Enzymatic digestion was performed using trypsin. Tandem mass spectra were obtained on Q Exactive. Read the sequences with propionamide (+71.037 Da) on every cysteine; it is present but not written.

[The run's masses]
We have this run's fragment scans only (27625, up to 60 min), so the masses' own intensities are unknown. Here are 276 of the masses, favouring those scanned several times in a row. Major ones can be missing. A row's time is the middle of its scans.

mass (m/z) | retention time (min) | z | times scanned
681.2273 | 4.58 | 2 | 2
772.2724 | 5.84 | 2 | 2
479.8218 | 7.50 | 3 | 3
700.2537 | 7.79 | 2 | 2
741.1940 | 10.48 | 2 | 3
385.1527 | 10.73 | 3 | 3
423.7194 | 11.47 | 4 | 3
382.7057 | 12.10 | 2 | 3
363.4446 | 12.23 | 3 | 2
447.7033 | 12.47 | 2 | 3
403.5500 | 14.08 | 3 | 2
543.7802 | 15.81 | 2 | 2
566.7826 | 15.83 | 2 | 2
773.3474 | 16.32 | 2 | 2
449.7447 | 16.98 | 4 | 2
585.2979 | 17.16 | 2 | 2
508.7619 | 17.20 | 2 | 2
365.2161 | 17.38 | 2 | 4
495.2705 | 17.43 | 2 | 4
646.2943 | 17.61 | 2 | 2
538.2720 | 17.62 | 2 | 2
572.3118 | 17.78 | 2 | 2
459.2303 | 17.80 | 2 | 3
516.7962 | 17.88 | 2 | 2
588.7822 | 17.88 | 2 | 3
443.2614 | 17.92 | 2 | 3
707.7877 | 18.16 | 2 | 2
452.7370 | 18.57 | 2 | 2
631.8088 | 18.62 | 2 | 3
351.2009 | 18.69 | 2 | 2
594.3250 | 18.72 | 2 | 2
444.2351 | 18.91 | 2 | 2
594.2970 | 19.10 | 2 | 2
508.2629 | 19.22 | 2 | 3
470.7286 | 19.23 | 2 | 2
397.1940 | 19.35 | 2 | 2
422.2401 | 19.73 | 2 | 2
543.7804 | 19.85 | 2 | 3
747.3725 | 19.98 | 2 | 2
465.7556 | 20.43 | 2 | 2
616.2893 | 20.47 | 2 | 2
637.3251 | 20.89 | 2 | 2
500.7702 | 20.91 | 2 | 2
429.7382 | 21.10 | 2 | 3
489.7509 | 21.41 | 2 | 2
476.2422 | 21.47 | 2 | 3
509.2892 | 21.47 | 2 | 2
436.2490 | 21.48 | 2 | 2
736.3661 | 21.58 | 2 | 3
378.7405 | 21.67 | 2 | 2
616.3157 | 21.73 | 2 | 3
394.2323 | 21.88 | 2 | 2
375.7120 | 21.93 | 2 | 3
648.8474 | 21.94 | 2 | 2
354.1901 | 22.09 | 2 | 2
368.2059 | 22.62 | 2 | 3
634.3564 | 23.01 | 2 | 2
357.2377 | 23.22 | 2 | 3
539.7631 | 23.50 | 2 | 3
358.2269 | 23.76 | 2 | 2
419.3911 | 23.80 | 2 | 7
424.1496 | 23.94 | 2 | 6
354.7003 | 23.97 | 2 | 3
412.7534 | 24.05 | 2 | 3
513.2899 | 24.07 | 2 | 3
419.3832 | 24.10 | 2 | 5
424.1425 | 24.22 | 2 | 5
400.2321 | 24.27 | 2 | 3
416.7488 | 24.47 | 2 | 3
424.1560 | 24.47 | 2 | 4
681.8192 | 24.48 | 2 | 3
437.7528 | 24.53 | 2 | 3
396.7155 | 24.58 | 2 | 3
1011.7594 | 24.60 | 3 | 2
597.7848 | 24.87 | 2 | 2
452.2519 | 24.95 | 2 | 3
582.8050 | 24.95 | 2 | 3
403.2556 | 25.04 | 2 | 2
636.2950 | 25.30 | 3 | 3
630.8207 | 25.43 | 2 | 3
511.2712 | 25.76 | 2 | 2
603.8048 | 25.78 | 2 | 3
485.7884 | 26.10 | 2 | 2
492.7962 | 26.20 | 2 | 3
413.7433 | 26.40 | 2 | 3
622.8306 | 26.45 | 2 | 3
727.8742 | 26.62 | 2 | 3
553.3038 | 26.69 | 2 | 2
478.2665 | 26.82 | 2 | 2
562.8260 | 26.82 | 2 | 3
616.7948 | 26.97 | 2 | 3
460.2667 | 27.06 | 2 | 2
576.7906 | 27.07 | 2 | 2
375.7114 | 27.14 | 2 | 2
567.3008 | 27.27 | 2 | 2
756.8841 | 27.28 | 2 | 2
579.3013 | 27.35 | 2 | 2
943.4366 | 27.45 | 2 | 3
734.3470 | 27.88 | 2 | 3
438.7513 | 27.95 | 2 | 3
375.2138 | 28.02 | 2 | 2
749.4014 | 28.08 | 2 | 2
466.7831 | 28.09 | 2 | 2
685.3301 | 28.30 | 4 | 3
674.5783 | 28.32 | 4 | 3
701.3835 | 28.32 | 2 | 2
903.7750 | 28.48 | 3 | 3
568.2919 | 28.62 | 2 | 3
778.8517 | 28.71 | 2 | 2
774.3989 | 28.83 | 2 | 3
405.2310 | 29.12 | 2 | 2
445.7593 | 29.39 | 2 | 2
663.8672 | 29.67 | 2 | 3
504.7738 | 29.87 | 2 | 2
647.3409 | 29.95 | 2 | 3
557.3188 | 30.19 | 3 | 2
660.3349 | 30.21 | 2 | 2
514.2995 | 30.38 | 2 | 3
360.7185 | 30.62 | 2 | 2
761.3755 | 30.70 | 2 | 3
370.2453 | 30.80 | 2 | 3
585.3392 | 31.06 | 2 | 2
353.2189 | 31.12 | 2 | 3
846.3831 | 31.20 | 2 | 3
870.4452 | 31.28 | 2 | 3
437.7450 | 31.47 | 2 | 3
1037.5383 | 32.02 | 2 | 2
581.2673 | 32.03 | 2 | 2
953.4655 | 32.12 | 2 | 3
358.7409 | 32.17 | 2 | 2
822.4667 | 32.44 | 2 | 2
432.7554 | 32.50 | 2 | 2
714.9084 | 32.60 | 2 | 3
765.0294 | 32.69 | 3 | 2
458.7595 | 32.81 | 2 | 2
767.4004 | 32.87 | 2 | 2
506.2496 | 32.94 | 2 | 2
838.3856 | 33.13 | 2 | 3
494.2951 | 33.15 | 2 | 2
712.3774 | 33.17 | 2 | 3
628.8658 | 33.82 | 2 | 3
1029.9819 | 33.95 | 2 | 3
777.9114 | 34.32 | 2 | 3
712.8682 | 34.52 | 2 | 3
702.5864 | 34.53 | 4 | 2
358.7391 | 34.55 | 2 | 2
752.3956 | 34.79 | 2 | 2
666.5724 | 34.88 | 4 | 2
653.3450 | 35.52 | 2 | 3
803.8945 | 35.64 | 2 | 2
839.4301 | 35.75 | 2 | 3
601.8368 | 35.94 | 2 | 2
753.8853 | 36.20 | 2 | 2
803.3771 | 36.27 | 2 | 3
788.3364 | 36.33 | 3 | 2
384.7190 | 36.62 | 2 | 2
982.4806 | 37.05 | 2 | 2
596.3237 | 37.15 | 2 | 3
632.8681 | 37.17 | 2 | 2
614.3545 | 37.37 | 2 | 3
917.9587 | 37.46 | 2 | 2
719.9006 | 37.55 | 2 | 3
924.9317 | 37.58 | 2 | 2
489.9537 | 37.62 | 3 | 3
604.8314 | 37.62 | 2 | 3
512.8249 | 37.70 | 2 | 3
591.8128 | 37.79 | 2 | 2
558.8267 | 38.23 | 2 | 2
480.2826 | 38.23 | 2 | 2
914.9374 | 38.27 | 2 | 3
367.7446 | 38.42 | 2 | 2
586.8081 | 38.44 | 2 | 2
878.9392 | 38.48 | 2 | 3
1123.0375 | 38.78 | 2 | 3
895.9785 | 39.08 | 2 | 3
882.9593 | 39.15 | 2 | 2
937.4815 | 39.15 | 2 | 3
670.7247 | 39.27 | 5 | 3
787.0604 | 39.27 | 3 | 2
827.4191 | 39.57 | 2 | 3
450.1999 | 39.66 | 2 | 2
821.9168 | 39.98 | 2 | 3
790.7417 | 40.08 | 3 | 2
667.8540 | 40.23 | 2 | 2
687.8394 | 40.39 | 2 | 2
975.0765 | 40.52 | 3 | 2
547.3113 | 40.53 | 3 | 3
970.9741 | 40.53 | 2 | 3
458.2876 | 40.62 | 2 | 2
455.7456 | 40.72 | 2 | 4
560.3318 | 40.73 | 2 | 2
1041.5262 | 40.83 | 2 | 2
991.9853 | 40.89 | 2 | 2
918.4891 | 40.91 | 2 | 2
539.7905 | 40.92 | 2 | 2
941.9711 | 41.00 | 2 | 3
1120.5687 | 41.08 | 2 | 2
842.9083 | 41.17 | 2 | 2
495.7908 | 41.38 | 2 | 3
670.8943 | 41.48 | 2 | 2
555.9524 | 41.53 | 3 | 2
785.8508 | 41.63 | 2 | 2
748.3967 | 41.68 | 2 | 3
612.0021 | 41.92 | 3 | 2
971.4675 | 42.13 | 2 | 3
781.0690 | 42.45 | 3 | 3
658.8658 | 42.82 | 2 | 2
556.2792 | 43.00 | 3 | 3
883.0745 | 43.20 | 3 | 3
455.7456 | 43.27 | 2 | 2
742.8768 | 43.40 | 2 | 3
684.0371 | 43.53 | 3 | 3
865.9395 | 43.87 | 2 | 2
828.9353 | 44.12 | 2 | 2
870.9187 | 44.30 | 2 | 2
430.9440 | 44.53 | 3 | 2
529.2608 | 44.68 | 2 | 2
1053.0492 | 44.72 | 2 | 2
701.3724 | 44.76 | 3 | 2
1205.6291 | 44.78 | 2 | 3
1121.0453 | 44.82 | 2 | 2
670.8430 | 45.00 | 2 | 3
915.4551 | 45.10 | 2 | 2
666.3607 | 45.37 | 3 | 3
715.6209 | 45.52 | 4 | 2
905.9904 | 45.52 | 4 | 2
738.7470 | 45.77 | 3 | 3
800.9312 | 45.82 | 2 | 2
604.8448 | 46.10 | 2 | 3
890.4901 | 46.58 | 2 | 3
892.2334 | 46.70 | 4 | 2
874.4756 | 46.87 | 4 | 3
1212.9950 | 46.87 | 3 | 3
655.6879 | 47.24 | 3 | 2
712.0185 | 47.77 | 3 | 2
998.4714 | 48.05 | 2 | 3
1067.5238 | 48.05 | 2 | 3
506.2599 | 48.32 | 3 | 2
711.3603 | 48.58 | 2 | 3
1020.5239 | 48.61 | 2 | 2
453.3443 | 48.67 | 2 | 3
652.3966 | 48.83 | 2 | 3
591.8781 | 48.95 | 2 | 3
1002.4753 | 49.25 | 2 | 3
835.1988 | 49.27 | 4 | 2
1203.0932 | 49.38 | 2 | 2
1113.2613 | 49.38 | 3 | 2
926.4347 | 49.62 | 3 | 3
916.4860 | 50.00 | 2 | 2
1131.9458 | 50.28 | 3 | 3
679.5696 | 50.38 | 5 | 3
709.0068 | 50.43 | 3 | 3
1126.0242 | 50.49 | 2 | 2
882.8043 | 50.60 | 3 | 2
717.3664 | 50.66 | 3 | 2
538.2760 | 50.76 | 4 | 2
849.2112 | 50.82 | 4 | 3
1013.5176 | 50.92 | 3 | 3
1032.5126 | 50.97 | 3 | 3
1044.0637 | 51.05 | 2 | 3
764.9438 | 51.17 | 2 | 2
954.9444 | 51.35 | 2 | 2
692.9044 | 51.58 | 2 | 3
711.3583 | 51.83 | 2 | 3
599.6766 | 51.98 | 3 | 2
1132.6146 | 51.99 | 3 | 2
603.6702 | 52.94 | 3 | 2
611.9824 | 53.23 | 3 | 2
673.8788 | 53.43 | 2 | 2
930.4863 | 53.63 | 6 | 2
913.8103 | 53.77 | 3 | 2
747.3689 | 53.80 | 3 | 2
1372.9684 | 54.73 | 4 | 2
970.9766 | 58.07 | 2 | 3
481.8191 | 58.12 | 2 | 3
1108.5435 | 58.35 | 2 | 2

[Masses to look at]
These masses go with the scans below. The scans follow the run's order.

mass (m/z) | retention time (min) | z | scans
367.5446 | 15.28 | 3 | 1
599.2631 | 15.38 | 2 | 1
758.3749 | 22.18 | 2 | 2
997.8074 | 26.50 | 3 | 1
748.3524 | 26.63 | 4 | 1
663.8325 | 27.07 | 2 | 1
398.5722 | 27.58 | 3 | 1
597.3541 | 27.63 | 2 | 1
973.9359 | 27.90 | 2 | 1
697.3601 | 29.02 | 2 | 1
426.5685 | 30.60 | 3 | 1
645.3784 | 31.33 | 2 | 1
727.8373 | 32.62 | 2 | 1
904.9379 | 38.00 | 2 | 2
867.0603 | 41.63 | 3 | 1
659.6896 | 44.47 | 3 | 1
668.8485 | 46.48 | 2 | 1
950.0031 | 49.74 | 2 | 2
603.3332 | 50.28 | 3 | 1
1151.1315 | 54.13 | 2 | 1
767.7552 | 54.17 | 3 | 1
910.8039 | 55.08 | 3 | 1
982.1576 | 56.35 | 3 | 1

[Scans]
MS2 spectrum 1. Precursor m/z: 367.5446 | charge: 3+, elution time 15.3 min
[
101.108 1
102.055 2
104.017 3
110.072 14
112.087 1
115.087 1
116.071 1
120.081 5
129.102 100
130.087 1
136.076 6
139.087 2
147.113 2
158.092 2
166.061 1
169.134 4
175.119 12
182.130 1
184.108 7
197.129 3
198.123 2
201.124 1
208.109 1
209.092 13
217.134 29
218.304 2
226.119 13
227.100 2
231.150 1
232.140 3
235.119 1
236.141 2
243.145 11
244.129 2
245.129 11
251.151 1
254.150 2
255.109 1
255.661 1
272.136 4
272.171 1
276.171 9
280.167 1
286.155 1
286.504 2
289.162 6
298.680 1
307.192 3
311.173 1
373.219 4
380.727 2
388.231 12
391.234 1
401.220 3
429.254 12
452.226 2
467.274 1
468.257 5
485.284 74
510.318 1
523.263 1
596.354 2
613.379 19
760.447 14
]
What it could be:
* DKPFKPVNR (0.98)
Peak assignments:
ion	m/z
immonium K	101.11
immonium R-NH3	112.09
immonium F	120.08
y1-NH3	158.09
int PV-CO	169.13
y1	175.12
int PV	197.13
int PF-CO	217.13
b2-H2O	226.12
b2-NH3	227.10
y4++	243.15
b2	244.13
int PF	245.13
y2-NH3	272.14
int FK	276.17
y7+++	286.50
y2	289.16
y5-NH3++	298.68
y5++	307.19
int PVN	311.17
y6++	380.73
y3	388.23
y7++	429.25
y4-H2O	467.27
y4-NH3	468.26
y4	485.28
y5-NH3	596.35
y5	613.38
y6	760.45

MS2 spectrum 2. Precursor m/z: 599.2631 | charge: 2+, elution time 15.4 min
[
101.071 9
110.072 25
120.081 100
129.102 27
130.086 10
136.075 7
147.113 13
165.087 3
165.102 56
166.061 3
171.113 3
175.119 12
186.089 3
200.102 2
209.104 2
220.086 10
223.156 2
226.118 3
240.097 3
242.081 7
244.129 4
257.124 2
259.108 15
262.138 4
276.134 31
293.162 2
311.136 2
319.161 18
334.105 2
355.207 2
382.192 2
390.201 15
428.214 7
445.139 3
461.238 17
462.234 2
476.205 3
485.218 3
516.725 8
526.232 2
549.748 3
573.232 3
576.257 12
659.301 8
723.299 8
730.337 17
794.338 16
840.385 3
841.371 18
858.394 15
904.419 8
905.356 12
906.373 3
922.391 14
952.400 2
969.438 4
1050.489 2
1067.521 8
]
What it could be:
* FQQAM[Oxidation]DAAGDK (0.99)
Peak assignments:
ion	m/z
immonium Q	101.07
immonium F	120.08
y1-H2O	129.10
y1-NH3	130.09
y1	147.11
int QA	200.10
y2-H2O	244.13
int QQ	257.12
b2-NH3	259.11
y2	262.14
b2	276.13
y3	319.16
int AM[Oxidation]D	334.11
y4	390.20
y5	461.24
y10-H2O++	516.73
y6	576.26
y7-CH4SO	659.30
y7	723.30
y8-CH4SO	730.34
y8	794.34
y9-CH4SO	858.39
y9-NH3	905.36
y9	922.39

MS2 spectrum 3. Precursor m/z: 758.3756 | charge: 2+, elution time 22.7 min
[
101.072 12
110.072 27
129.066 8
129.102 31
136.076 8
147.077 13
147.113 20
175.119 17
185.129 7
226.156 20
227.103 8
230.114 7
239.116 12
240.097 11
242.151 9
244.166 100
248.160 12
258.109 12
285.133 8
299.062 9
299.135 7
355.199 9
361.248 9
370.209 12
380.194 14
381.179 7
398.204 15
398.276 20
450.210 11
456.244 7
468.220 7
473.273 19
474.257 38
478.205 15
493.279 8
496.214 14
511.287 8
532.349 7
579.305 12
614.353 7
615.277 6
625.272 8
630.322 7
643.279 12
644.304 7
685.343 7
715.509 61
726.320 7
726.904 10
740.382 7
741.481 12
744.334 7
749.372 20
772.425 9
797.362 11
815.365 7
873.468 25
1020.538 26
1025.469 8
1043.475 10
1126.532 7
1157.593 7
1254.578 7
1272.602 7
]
What it could be:
* EQTHFTALDTQPK (0.99)
Peak assignments:
ion	m/z
immonium Q	101.07
immonium H	110.07
y1-H2O	129.10
y1	147.11
int AL	185.13
y2-H2O	226.16
a2	230.11
int TH	239.12
b2-H2O	240.10
y2	244.17
b2	258.11
int HF	285.13
y3-NH3	355.20
y4-NH3	456.24
a4	468.22
y4	473.27
b4-H2O	478.21
b4	496.21
y10++	579.31
b5-H2O	625.27
b5	643.28
y12-NH3++	685.34
b6-H2O	726.32
b6	744.33
precursor-H2O++	749.37
y7	772.43
b7-H2O	797.36
b7	815.37
y8	873.47
y9	1020.54
b9-H2O	1025.47
b9	1043.48
b10-H2O	1126.53
y10	1157.59
b11-H2O	1254.58
b11	1272.60

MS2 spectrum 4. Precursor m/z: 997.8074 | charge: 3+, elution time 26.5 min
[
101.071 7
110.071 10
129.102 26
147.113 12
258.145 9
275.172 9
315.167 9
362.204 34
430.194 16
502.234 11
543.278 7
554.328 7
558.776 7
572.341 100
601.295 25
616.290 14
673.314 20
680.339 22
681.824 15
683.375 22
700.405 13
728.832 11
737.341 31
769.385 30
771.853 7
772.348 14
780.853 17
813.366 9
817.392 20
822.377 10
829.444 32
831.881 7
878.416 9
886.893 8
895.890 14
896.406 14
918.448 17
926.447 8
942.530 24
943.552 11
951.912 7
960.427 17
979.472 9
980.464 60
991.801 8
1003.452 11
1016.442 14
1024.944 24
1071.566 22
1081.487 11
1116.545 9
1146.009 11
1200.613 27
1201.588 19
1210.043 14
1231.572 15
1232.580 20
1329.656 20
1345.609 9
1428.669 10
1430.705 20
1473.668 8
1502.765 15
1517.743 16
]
What it could be:
* KADDLHHGEIDNQSTEEEIEQPLSQK isolated at M+1 (0.99)
Peak assignments:
ion	m/z
immonium Q	101.07
immonium H	110.07
y1-H2O	129.10
y1	147.11
y2-NH3	258.15
y2	275.17
b3	315.17
y3	362.20
b4	430.19
b9++	502.23
b5	543.28
y5-H2O	554.33
b10++	558.78
y5	572.34
b11++	616.29
b12++	673.31
b6	680.34
y6-NH3	683.38
y6	700.41
b13-NH3++	728.83
b13++	737.34
b14-H2O++	771.85
b14-NH3++	772.35
b14++	780.85
b7	817.39
b15-H2O++	822.38
y7	829.44
b16-H2O++	886.89
y8	942.53
b17-NH3++	951.91
b17++	960.43
precursor-NH3+++	991.80
b9	1003.45
b18++	1024.94
y9	1071.57
b19++	1081.49
b10	1116.55
b20++	1146.01
y10	1200.61
b21++	1210.04
b11	1231.57
b11 isotope	1232.58
y11	1329.66
b12	1345.61
y12	1430.71
b13	1473.67
y13	1517.74

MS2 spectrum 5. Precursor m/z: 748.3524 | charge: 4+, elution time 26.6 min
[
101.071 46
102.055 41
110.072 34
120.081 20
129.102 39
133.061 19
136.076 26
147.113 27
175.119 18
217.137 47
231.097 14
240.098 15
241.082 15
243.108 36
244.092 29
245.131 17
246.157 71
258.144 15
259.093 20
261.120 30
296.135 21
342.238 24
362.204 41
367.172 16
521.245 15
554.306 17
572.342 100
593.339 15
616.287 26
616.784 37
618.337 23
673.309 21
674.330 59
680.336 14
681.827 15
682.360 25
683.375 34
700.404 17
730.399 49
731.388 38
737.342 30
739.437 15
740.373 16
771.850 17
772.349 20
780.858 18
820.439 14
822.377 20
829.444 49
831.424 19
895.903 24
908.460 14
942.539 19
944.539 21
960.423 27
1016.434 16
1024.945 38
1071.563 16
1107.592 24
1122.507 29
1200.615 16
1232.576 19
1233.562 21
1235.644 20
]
What it could be:
* KADDLHHGEIDNQSTEEEIEQPLSQK (0.90)
Peak assignments:
ion	m/z
immonium Q	101.07
immonium E	102.06
immonium H	110.07
y1-H2O	129.10
y1	147.11
y2-NH3	258.14
y3	362.20
y5	572.34
b11++	616.29
b11++ isotope	616.78
b12++	673.31
b6	680.34
y6-NH3	683.38
y6	700.40
b13++	737.34
b14-H2O++	771.85
b14-NH3++	772.35
b14++	780.86
b15-H2O++	822.38
y7	829.44
b16++	895.90
b17++	960.42
b18-NH3++	1016.43
b18++	1024.95
y9	1071.56
y10	1200.62

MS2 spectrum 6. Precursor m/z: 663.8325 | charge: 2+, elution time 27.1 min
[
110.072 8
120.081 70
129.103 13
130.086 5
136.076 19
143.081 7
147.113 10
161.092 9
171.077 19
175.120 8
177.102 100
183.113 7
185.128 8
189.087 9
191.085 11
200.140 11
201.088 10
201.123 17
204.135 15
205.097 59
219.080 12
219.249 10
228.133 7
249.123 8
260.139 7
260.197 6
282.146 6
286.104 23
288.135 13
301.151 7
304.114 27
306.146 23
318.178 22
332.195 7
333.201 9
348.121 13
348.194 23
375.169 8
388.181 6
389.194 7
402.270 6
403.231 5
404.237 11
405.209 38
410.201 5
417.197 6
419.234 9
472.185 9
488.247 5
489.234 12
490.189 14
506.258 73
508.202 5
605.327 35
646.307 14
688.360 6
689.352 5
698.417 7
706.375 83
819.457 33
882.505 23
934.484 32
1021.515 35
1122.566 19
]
What it could be:
* GFTSDITVTSNGK (0.99)
Peak assignments:
ion	m/z
immonium F	120.08
y1-H2O	129.10
y1-NH3	130.09
y1	147.11
int TS-CO	161.09
int TS-H2O	171.08
a2	177.10
int TV-H2O	183.11
int TS	189.09
int TV	201.12
y2	204.14
b2	205.10
int FT	249.12
int TSD-H2O	286.10
b3-H2O	288.14
y3-NH3	301.15
int TSD	304.11
b3	306.15
y3	318.18
b4-H2O	375.17
y4-NH3	388.18
y4	405.21
int TSDI	417.20
y5-H2O	488.25
y5-NH3	489.23
b5-H2O	490.19
y5	506.26
b5	508.20
y6	605.33
y7-H2O	688.36
y7-NH3	689.35
y7	706.38
y8	819.46
y9	934.48
y10	1021.52
y11	1122.57

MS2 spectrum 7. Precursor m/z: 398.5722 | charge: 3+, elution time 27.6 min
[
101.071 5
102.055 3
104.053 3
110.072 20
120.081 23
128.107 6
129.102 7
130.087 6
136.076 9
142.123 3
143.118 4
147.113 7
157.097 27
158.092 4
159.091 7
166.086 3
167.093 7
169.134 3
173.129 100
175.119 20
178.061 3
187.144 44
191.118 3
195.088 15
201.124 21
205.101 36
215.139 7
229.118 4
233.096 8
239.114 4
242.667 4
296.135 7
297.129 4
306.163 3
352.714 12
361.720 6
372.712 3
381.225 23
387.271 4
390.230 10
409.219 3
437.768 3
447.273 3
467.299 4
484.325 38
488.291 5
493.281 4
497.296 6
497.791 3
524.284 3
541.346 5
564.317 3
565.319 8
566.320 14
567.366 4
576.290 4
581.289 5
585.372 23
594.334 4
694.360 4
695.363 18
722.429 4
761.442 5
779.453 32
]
What it could be:
* SLTIGHTPLVR (0.99)
Peak assignments:
ion	m/z
immonium H	110.07
y1-NH3	158.09
int GH-CO	167.09
a2	173.13
y1	175.12
int LT-CO	187.14
int GH	195.09
b2	201.12
int LT	215.14
int HT	239.11
y4++	242.67
int GHT	296.14
y6-H2O++	352.71
y6++	361.72
y7-H2O++	381.23
y3	387.27
y7++	390.23
int TIGH	409.22
y8-H2O++	437.77
y4-NH3	467.30
y4	484.33
y9-H2O++	488.29
y9++	497.30
y5-H2O	567.37
y5	585.37
y6	722.43
y7-H2O	761.44
y7	779.45

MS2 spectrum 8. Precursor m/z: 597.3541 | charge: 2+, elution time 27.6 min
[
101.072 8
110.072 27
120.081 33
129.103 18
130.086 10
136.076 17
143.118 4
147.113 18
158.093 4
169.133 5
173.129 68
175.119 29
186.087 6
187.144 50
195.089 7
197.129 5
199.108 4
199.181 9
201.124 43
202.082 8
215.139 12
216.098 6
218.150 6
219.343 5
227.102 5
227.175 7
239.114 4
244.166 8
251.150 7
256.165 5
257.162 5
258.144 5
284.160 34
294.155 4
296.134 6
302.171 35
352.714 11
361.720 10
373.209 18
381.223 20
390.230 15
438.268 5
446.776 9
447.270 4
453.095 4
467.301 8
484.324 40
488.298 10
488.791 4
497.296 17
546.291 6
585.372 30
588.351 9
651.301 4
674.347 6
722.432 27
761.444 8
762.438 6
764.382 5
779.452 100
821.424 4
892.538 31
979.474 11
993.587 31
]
Same neutral mass as scan 7, at another charge and at about the same time. Recurring here: that scan's y1, y4, y5, y6, y6++, y7, y7++ and y9++.
What it could be:
* SLTIGHTPLVR (0.99)
Peak assignments:
ion	m/z
immonium H	110.07
y1-NH3	158.09
a2	173.13
y1	175.12
int LT-CO	187.14
int GH	195.09
int LT-H2O	197.13
int TP	199.11
b2	201.12
int LT	215.14
int HT	239.11
y2-NH3	257.16
b3-H2O	284.16
int GHT	296.13
b3	302.17
y6-H2O++	352.71
y6++	361.72
y7-H2O++	381.22
y7++	390.23
y8++	446.78
y4-NH3	467.30
y4	484.32
y9++	497.30
y5	585.37
precursor-H2O++	588.35
y6	722.43
y7-H2O	761.44
y7	779.45
y8	892.54
y9	993.59

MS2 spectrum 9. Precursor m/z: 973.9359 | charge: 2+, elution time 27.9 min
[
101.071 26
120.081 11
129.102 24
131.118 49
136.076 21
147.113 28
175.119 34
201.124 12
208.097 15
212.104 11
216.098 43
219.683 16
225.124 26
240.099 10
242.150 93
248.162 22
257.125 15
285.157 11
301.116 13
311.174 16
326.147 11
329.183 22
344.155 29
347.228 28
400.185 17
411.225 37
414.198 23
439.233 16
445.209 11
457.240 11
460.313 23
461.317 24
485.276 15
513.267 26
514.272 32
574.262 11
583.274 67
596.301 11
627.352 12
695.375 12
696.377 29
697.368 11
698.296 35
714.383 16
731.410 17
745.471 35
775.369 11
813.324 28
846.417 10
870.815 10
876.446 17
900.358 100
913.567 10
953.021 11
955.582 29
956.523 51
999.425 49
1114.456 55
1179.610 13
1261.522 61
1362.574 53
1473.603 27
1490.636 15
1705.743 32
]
What it could be:
* LQSQQTFDVSDDGDYTK (0.99)
Peak assignments:
ion	m/z
immonium Q	101.07
immonium F	120.08
y1-H2O	129.10
immonium Y	136.08
y1	147.11
int QS	216.10
b2-NH3	225.12
b2	242.15
y2	248.16
int QQ	257.13
b3-H2O	311.17
int QSQ-H2O	326.15
b3	329.18
int QSQ	344.16
y3	411.23
b4-H2O	439.23
int SQQT	445.21
b4	457.24
y5	583.27
y6	698.30
y7	813.32
y8	900.36
y9	999.43
y10	1114.46
y11	1261.52
y12	1362.57
y13-NH3	1473.60
y13	1490.64
y15	1705.74

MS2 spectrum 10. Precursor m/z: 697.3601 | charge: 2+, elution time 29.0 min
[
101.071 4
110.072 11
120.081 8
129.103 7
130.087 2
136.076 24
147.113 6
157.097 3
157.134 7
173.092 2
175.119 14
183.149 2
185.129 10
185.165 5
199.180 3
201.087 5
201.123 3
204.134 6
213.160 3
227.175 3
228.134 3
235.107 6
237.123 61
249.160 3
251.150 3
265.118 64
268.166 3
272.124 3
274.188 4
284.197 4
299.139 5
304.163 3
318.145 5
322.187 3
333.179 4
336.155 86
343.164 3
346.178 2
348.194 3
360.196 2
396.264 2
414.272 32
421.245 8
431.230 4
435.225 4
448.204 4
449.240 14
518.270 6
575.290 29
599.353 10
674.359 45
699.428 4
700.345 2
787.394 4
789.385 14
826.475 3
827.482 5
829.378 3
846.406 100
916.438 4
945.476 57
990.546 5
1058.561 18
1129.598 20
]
What it could be:
* TYALVGDVGGTNAR (0.99)
Peak assignments:
ion	m/z
int VG-CO	129.10
immonium Y	136.08
int VG	157.10
int AL-CO	157.13
y1	175.12
int AL	185.13
int LV-CO	185.17
int LV	213.16
int YA	235.11
a2	237.12
b2	265.12
int VGD	272.12
int ALV	284.20
b3-H2O	318.15
b3	336.16
int YAL	348.19
y3	360.20
a4	421.25
b4-H2O	431.23
b4	449.24
y5	518.27
y6	575.29
y7	674.36
y8	789.39
y9-NH3	829.38
y9	846.41
y10	945.48
y11	1058.56
y12	1129.60

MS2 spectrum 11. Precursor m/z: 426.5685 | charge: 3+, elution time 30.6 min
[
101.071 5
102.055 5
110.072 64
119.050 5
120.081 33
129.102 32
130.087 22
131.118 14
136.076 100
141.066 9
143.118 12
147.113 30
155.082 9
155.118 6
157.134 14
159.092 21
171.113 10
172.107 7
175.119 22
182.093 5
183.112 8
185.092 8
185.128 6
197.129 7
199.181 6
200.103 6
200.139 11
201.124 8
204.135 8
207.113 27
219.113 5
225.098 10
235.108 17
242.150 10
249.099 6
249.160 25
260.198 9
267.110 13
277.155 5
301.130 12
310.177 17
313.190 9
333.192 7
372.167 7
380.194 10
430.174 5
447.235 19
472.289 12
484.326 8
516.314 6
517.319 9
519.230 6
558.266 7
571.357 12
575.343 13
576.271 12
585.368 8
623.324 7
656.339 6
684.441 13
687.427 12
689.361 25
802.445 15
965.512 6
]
What it could be:
* IQAYLLEHYK (0.99)
Peak assignments:
ion	m/z
immonium Q	101.07
immonium E	102.06
immonium H	110.07
y1-H2O	129.10
y1-NH3	130.09
immonium Y	136.08
y1	147.11
b2	242.15
y2	310.18
b3	313.19
int LEH	380.19
int EHY	430.17
y3	447.24
y4-H2O	558.27
y5	689.36
y6	802.45
y7	965.51

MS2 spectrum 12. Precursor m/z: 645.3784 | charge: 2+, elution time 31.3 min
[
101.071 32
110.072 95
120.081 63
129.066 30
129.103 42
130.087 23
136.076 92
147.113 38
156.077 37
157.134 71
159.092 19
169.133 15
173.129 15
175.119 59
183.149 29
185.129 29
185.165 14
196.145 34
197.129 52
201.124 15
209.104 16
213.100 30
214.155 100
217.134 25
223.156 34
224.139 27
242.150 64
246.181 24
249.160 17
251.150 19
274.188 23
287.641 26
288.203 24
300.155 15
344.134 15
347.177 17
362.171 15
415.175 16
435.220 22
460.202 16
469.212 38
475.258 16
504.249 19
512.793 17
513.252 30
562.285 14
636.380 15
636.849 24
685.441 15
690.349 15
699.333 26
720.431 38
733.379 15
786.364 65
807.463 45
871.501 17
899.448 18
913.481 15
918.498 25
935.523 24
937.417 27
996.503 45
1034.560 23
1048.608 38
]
What it could be: no peptide assigned

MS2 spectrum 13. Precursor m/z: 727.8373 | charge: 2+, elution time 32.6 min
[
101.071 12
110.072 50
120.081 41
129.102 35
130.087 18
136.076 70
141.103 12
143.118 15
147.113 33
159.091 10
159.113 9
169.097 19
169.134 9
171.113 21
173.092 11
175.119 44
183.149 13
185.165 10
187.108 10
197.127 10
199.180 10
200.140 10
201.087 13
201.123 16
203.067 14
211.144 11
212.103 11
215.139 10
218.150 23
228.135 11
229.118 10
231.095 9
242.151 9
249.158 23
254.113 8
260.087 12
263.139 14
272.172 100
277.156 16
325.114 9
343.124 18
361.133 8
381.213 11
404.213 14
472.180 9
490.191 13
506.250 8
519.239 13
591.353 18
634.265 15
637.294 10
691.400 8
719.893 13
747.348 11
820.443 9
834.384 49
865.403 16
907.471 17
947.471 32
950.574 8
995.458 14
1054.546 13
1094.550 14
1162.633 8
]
What it could be:
* SDGTFISIDDGEAK (0.99)
Peak assignments:
ion	m/z
immonium F	120.08
y1-H2O	129.10
y1-NH3	130.09
y1	147.11
y2-H2O	200.14
y2-NH3	201.12
b2	203.07
y2	218.15
b3	260.09
b4-H2O	343.12
b4	361.13
y4	404.21
b5-H2O	490.19
y5	519.24
y6	634.27
y7	747.35
y8	834.38
y9	947.47
y10	1094.55

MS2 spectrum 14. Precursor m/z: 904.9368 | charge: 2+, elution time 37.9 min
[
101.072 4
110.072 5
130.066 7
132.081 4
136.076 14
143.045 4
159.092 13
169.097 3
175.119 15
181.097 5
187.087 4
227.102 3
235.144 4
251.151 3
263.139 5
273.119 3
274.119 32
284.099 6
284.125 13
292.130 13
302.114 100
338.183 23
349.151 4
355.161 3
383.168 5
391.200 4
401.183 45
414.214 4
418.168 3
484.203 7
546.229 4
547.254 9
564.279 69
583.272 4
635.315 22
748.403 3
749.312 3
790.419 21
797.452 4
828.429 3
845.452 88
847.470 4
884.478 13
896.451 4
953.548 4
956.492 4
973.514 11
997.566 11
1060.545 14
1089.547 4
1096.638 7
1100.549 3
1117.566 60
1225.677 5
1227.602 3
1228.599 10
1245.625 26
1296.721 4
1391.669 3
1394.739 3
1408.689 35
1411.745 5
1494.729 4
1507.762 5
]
What it could be:
* DWVYQGSQPLAPEYR (0.99)
Peak assignments:
ion	m/z
immonium Q	101.07
immonium Y	136.08
immonium W	159.09
int AP	169.10
y1	175.12
int PE	227.10
int VY-CO	235.14
int VY	263.14
int QGS	273.12
a2	274.12
int YQ	292.13
b2	302.11
y2	338.18
int YQG	349.15
b3-H2O	383.17
int VYQ	391.20
b3	401.18
y4-NH3	547.25
y4	564.28
y5	635.32
y6	748.40
y7-NH3	828.43
y7	845.45
y8-NH3	956.49
y8	973.51
y9	1060.55
y10-NH3	1100.55
y10	1117.57
y11-NH3	1228.60
y11	1245.63
y12-NH3	1391.67
y12	1408.69
y13	1507.76

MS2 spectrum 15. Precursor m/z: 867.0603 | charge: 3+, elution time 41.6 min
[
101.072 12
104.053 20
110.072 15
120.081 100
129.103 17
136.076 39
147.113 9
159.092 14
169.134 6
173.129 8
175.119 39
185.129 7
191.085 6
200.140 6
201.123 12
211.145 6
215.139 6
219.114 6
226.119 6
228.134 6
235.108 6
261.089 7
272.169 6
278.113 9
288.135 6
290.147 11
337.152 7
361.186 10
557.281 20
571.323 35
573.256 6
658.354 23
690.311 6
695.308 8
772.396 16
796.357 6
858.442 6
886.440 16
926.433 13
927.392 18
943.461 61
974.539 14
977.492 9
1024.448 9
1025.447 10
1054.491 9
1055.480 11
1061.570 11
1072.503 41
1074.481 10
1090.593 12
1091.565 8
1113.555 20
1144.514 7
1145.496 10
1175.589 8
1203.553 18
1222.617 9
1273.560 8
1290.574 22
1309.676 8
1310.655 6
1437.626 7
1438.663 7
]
What it could be:
* QPQDKDTMFAFSMEGNNSPLADR (0.99)
Peak assignments:
ion	m/z
a1	101.07
immonium M	104.05
immonium F	120.08
y1	175.12
int LA	185.13
int PL	211.15
int FA	219.11
b2	226.12
int FS	235.11
int ME	261.09
y2	290.15
b3-NH3	337.15
y3	361.19
y5	571.32
b10-NH3++	573.26
y6	658.35
b6-NH3	695.31
y7	772.40
b7-NH3	796.36
y8	886.44
y9-NH3	926.43
b8-NH3	927.39
y9	943.46
y10-H2O	1054.49
y10-NH3	1055.48
y10	1072.50
b10-H2O	1144.51
b10-NH3	1145.50
y11	1203.55
y12-NH3	1273.56
y12	1290.57

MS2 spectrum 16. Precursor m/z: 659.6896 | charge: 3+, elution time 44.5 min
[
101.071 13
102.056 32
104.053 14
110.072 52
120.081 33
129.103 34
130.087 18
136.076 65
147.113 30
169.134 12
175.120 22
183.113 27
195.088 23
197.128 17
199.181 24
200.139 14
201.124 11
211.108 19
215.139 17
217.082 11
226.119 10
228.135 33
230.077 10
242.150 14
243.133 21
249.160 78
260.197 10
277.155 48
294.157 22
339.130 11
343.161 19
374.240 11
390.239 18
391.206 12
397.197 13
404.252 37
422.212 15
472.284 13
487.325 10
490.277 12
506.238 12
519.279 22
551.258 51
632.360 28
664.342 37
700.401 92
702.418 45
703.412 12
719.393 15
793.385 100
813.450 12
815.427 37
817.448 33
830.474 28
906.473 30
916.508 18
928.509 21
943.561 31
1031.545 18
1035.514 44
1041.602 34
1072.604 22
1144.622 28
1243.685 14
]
What it could be:
* LNDPVGHVLDGNLLDSGLK isolated at M+1 (0.99)
Peak assignments:
ion	m/z
immonium H	110.07
y1-H2O	129.10
y1-NH3	130.09
y1	147.11
a2	200.14
b2-NH3	211.11
b2	228.14
y2	260.20
int VGH	294.16
b3	343.16
y4	404.25
int PVGHV	490.28
y5	519.28
y6	632.36
b13-NH3++	664.34
y14++	719.39
y16++	817.45
b18-H2O++	906.47
y9	916.51
y10	1031.55
y11	1144.62
y12	1243.69

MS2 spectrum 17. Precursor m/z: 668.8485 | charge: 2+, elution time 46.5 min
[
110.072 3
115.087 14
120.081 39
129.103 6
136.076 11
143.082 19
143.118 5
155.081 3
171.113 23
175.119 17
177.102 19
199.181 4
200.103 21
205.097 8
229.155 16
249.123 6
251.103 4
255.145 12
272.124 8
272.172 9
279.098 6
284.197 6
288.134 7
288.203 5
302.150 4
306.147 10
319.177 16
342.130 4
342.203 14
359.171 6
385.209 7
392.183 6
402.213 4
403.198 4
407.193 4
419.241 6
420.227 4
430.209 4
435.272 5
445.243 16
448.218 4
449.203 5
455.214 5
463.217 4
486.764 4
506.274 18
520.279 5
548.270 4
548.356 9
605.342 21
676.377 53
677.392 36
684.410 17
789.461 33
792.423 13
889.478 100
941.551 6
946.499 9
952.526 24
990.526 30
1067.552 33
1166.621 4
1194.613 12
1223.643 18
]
What it could be:
* AAGFTPDELFIR (0.99)
Peak assignments:
ion	m/z
a2	115.09
immonium F	120.08
b2	143.08
y1	175.12
int GF-CO	177.10
b3	200.10
int GF	205.10
int FT	249.12
int GFT-H2O	288.13
y2	288.20
int GFT	306.15
int PDE	342.13
int GFTP	403.20
a5	420.23
b5-H2O	430.21
y3	435.27
y7++	445.24
b5	448.22
int PDEL	455.21
y8-H2O++	486.76
y4	548.36
y5	677.39
y6	792.42
y7	889.48
y8	990.53
y10	1194.61
Likely co-fragmented peptide: IGVDYLAVSFPR, 2+, precursor 668.87. Ions: b2 171.11, y2 272.17, b4 385.21, y3 419.24, y4 506.27, b5 548.27, y5 605.34, y6 676.38, y7 789.46, y8 952.53, y9 1067.55, y10 1166.62, y11 1223.64

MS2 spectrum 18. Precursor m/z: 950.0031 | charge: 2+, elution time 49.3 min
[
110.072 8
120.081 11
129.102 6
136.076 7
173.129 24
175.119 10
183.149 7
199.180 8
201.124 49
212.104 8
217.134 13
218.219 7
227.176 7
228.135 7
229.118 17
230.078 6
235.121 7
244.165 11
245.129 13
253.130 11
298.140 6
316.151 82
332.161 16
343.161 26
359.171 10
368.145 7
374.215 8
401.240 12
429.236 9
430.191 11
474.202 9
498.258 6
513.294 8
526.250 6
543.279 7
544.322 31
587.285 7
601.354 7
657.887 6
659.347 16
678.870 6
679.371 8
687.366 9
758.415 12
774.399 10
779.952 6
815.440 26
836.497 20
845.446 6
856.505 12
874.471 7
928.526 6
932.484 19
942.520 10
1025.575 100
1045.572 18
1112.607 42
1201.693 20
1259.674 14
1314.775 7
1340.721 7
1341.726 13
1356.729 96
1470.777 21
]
What it could be:
* SLDINPFSPIGVDAVQAR (0.99)
Peak assignments:
ion	m/z
immonium F	120.08
a2	173.13
y1	175.12
b2	201.12
int NP	212.10
int PF-CO	217.13
int IN	228.14
int LD	229.12
int PF	245.13
b3-H2O	298.14
b3	316.15
int PFS	332.16
int DIN	343.16
int NPF	359.17
y3	374.22
a4	401.24
b4	429.24
y10++	513.29
b5-NH3	526.25
b5	543.28
y5	544.32
y6	659.35
y13++	678.87
y13++ isotope	679.37
y7	758.42
y8	815.44
y9	928.53
y10	1025.58
y11	1112.61
y12	1259.67
y13	1356.73
y14	1470.78

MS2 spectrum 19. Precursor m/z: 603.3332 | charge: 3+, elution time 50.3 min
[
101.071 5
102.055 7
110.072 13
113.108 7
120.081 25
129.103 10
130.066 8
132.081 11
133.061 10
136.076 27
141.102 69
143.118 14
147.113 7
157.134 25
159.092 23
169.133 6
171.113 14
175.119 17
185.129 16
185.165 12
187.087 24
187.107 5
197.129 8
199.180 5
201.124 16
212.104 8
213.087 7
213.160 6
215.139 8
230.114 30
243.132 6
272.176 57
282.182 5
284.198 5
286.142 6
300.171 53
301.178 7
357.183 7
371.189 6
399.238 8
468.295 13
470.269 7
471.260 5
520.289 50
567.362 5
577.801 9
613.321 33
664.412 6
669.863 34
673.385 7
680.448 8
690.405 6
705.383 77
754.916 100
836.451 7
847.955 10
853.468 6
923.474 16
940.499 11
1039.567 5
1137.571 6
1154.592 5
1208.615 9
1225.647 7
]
What it could be:
* LWVAIADVSYYVRPR (0.99)
Peak assignments:
ion	m/z
immonium Y	136.08
int VA-CO	143.12
int AI-CO	157.13
immonium W	159.09
int VA	171.11
y1	175.12
int AI	185.13
int VS	187.11
y2	272.18
int VAI	284.20
int ADV	286.14
b2	300.17
b3	399.24
y8++	520.29
y9++	577.80
y10++	613.32
y11++	669.86
y5-NH3	673.39
y5	690.41
y12++	705.38
y13++	754.92
y6-NH3	836.45
y14++	847.96
y6	853.47
y7-NH3	923.47
y7	940.50
y8	1039.57
y9-NH3	1137.57
y9	1154.59
y10-NH3	1208.62
y10	1225.65

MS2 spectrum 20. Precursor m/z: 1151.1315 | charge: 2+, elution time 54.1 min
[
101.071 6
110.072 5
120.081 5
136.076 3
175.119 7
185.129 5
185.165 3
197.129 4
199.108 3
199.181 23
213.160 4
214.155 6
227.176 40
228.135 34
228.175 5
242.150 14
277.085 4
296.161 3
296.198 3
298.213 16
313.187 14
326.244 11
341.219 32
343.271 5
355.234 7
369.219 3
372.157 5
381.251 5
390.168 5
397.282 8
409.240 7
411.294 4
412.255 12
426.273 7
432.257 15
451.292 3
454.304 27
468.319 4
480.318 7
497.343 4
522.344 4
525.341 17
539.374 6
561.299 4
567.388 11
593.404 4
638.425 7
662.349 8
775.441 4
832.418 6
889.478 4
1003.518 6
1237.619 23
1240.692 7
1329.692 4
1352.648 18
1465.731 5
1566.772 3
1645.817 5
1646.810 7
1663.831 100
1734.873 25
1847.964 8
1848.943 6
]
What it could be:
* LIVQLAPTIDSFNNLTEGSLR (0.99)
Peak assignments:
ion	m/z
immonium Q	101.07
immonium F	120.08
y1	175.12
int LA	185.13
int IV-CO	185.17
int PT	199.11
a2	199.18
int IV	213.16
int QL-CO	214.16
b2	227.18
int VQ	228.14
int QL	242.15
int QLA	313.19
b3	326.24
int IVQ	341.22
int VQLA	412.26
y4	432.26
b4	454.30
y5	561.30
b5	567.39
b6	638.43
y6	662.35
y15++	832.42
y8	889.48
y9	1003.52
y11	1237.62
y12	1352.65
y13	1465.73
y14	1566.77
y15-H2O	1645.82
y15-NH3	1646.81
y15	1663.83
y16	1734.87
y17	1847.96

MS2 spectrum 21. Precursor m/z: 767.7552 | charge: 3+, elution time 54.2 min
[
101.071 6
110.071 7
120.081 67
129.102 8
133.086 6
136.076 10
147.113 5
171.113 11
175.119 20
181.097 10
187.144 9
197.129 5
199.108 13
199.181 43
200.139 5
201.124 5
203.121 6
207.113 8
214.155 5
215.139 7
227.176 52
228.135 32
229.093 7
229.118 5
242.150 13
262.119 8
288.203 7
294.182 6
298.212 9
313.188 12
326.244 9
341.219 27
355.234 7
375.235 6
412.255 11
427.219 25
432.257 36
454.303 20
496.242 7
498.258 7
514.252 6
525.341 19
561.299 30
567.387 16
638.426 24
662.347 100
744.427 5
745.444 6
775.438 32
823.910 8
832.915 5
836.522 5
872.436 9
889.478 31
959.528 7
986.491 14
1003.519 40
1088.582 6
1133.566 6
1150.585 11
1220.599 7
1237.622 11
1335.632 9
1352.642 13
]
The same neutral mass as scan 20, at another charge and at about the same time. Recurring here: that scan's y1, y4, y5, y6, y8, y9, y11 and y12.
What it could be:
* LIVQLAPTIDSFNNLTEGSLR (0.99)
Peak assignments:
ion	m/z
immonium Q	101.07
immonium F	120.08
int PT-CO	171.11
y1	175.12
int PT-H2O	181.10
int TI-CO	187.14
int TI-H2O	197.13
int PT	199.11
a2	199.18
int VQ-CO	200.14
int SL	201.12
int QL-CO	214.16
int TI	215.14
b2	227.18
int VQ	228.14
int NN	229.09
int ID	229.12
int QL	242.15
int FN	262.12
y2	288.20
int QLA	313.19
b3	326.24
int IVQ	341.22
y3	375.24
int VQLA	412.26
int PTID	427.22
y4	432.26
b4	454.30
int PTIDS	514.25
y5	561.30
b5	567.39
b6	638.43
y6	662.35
y7	775.44
y15-NH3++	823.91
b8	836.52
y8	889.48
y9-NH3	986.49
y9	1003.52
y10-NH3	1133.57
y10	1150.59
y11-NH3	1220.60
y11	1237.62
y12	1352.64

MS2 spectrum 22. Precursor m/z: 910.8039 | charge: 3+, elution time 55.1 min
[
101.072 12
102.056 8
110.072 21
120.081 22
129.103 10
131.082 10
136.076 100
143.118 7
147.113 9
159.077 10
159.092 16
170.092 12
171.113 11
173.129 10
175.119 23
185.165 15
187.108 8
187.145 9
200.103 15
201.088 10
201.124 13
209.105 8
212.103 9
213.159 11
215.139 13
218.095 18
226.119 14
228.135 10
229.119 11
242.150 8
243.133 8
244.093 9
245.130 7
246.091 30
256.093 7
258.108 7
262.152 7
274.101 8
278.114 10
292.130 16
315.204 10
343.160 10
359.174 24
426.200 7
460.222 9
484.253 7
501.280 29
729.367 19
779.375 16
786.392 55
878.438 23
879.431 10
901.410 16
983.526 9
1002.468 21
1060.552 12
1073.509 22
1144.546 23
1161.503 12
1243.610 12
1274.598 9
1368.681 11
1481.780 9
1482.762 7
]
What it could be:
* SAYGGLDVEIAAVIGN[Deamidated]HDTLQSLVER isolated at M+2 (0.30)
* SAYGGLDVEIAAVIGNHDTLQSLVER isolated at M+3 (0.30)
* none of these (0.40)
Peak assignments (top candidate):
ion	m/z
immonium Q	101.07
immonium E	102.06
immonium H	110.07
a2	131.08
immonium Y	136.08
b2	159.08
y1	175.12
int GGL	228.14
int AAV	242.15
int YGG	278.11
int AYG	292.13
int GGLD	343.16
y18++	983.53
y13	1482.76

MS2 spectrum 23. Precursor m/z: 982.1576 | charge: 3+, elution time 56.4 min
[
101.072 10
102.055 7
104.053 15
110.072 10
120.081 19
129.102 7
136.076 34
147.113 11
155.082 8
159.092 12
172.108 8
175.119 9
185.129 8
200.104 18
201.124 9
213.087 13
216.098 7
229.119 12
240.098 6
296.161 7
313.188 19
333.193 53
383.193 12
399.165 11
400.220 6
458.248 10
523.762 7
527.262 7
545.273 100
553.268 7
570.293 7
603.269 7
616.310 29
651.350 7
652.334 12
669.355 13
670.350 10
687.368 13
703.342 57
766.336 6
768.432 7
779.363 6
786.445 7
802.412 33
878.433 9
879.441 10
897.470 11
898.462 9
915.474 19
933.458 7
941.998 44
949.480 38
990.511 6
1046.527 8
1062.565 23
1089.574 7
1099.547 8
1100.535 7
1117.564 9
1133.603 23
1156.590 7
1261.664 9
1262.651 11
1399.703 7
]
What it could be:
* QALSSTVVEMAYSTSQQALFVSAPDWK (0.99)
Peak assignments:
ion	m/z
a1	101.07
immonium E	102.06
immonium M	104.05
immonium F	120.08
y1-H2O	129.10
immonium Y	136.08
y1	147.11
immonium W	159.09
a2	172.11
int AL	185.13
b2	200.10
int LS	201.12
int PD	213.09
y3-NH3++	216.10
int VE	229.12
b3-NH3	296.16
b3	313.19
y2	333.19
b4-NH3	383.19
int PDW	399.17
b4	400.22
y4-H2O	527.26
y4	545.27
b6-H2O	570.29
y5	616.31
b7-H2O	669.36
b7	687.37
y6	703.34
b8-H2O	768.43
b8	786.45
y7	802.41
b9-H2O	897.47
b9-NH3	898.46
b9	915.47
y8	949.48
b10	1046.53
y9	1062.57
b11-H2O	1099.55
b11-NH3	1100.54
b11	1117.56
y10	1133.60
y11	1261.66
y26-H2O++	1399.70

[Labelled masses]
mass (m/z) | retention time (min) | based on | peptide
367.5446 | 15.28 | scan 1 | DKPFKPVNR
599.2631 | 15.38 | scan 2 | FQQAM[Oxidation]DAAGDK
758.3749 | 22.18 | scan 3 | EQTHFTALDTQPK
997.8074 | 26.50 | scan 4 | KADDLHHGEIDNQSTEEEIEQPLSQK isolated at M+1
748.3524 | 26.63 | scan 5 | KADDLHHGEIDNQSTEEEIEQPLSQK
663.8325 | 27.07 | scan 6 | GFTSDITVTSNGK
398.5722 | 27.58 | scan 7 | SLTIGHTPLVR
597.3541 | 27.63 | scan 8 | SLTIGHTPLVR
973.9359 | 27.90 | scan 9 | LQSQQTFDVSDDGDYTK
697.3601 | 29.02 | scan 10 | TYALVGDVGGTNAR
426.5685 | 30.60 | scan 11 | IQAYLLEHYK
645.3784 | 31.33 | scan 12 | not assigned
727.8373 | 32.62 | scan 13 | SDGTFISIDDGEAK
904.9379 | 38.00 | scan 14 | DWVYQGSQPLAPEYR
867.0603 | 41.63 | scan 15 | QPQDKDTMFAFSMEGNNSPLADR
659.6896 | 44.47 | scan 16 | LNDPVGHVLDGNLLDSGLK isolated at M+1
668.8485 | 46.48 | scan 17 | AAGFTPDELFIR
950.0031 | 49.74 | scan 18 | SLDINPFSPIGVDAVQAR
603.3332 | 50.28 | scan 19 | LWVAIADVSYYVRPR
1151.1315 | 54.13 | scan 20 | LIVQLAPTIDSFNNLTEGSLR
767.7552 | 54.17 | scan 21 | LIVQLAPTIDSFNNLTEGSLR
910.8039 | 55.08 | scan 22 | SAYGGLDVEIAAVIGN[Deamidated]HDTLQSLVER isolated at M+2 (only a guess)
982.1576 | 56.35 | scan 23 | QALSSTVVEMAYSTSQQALFVSAPDWK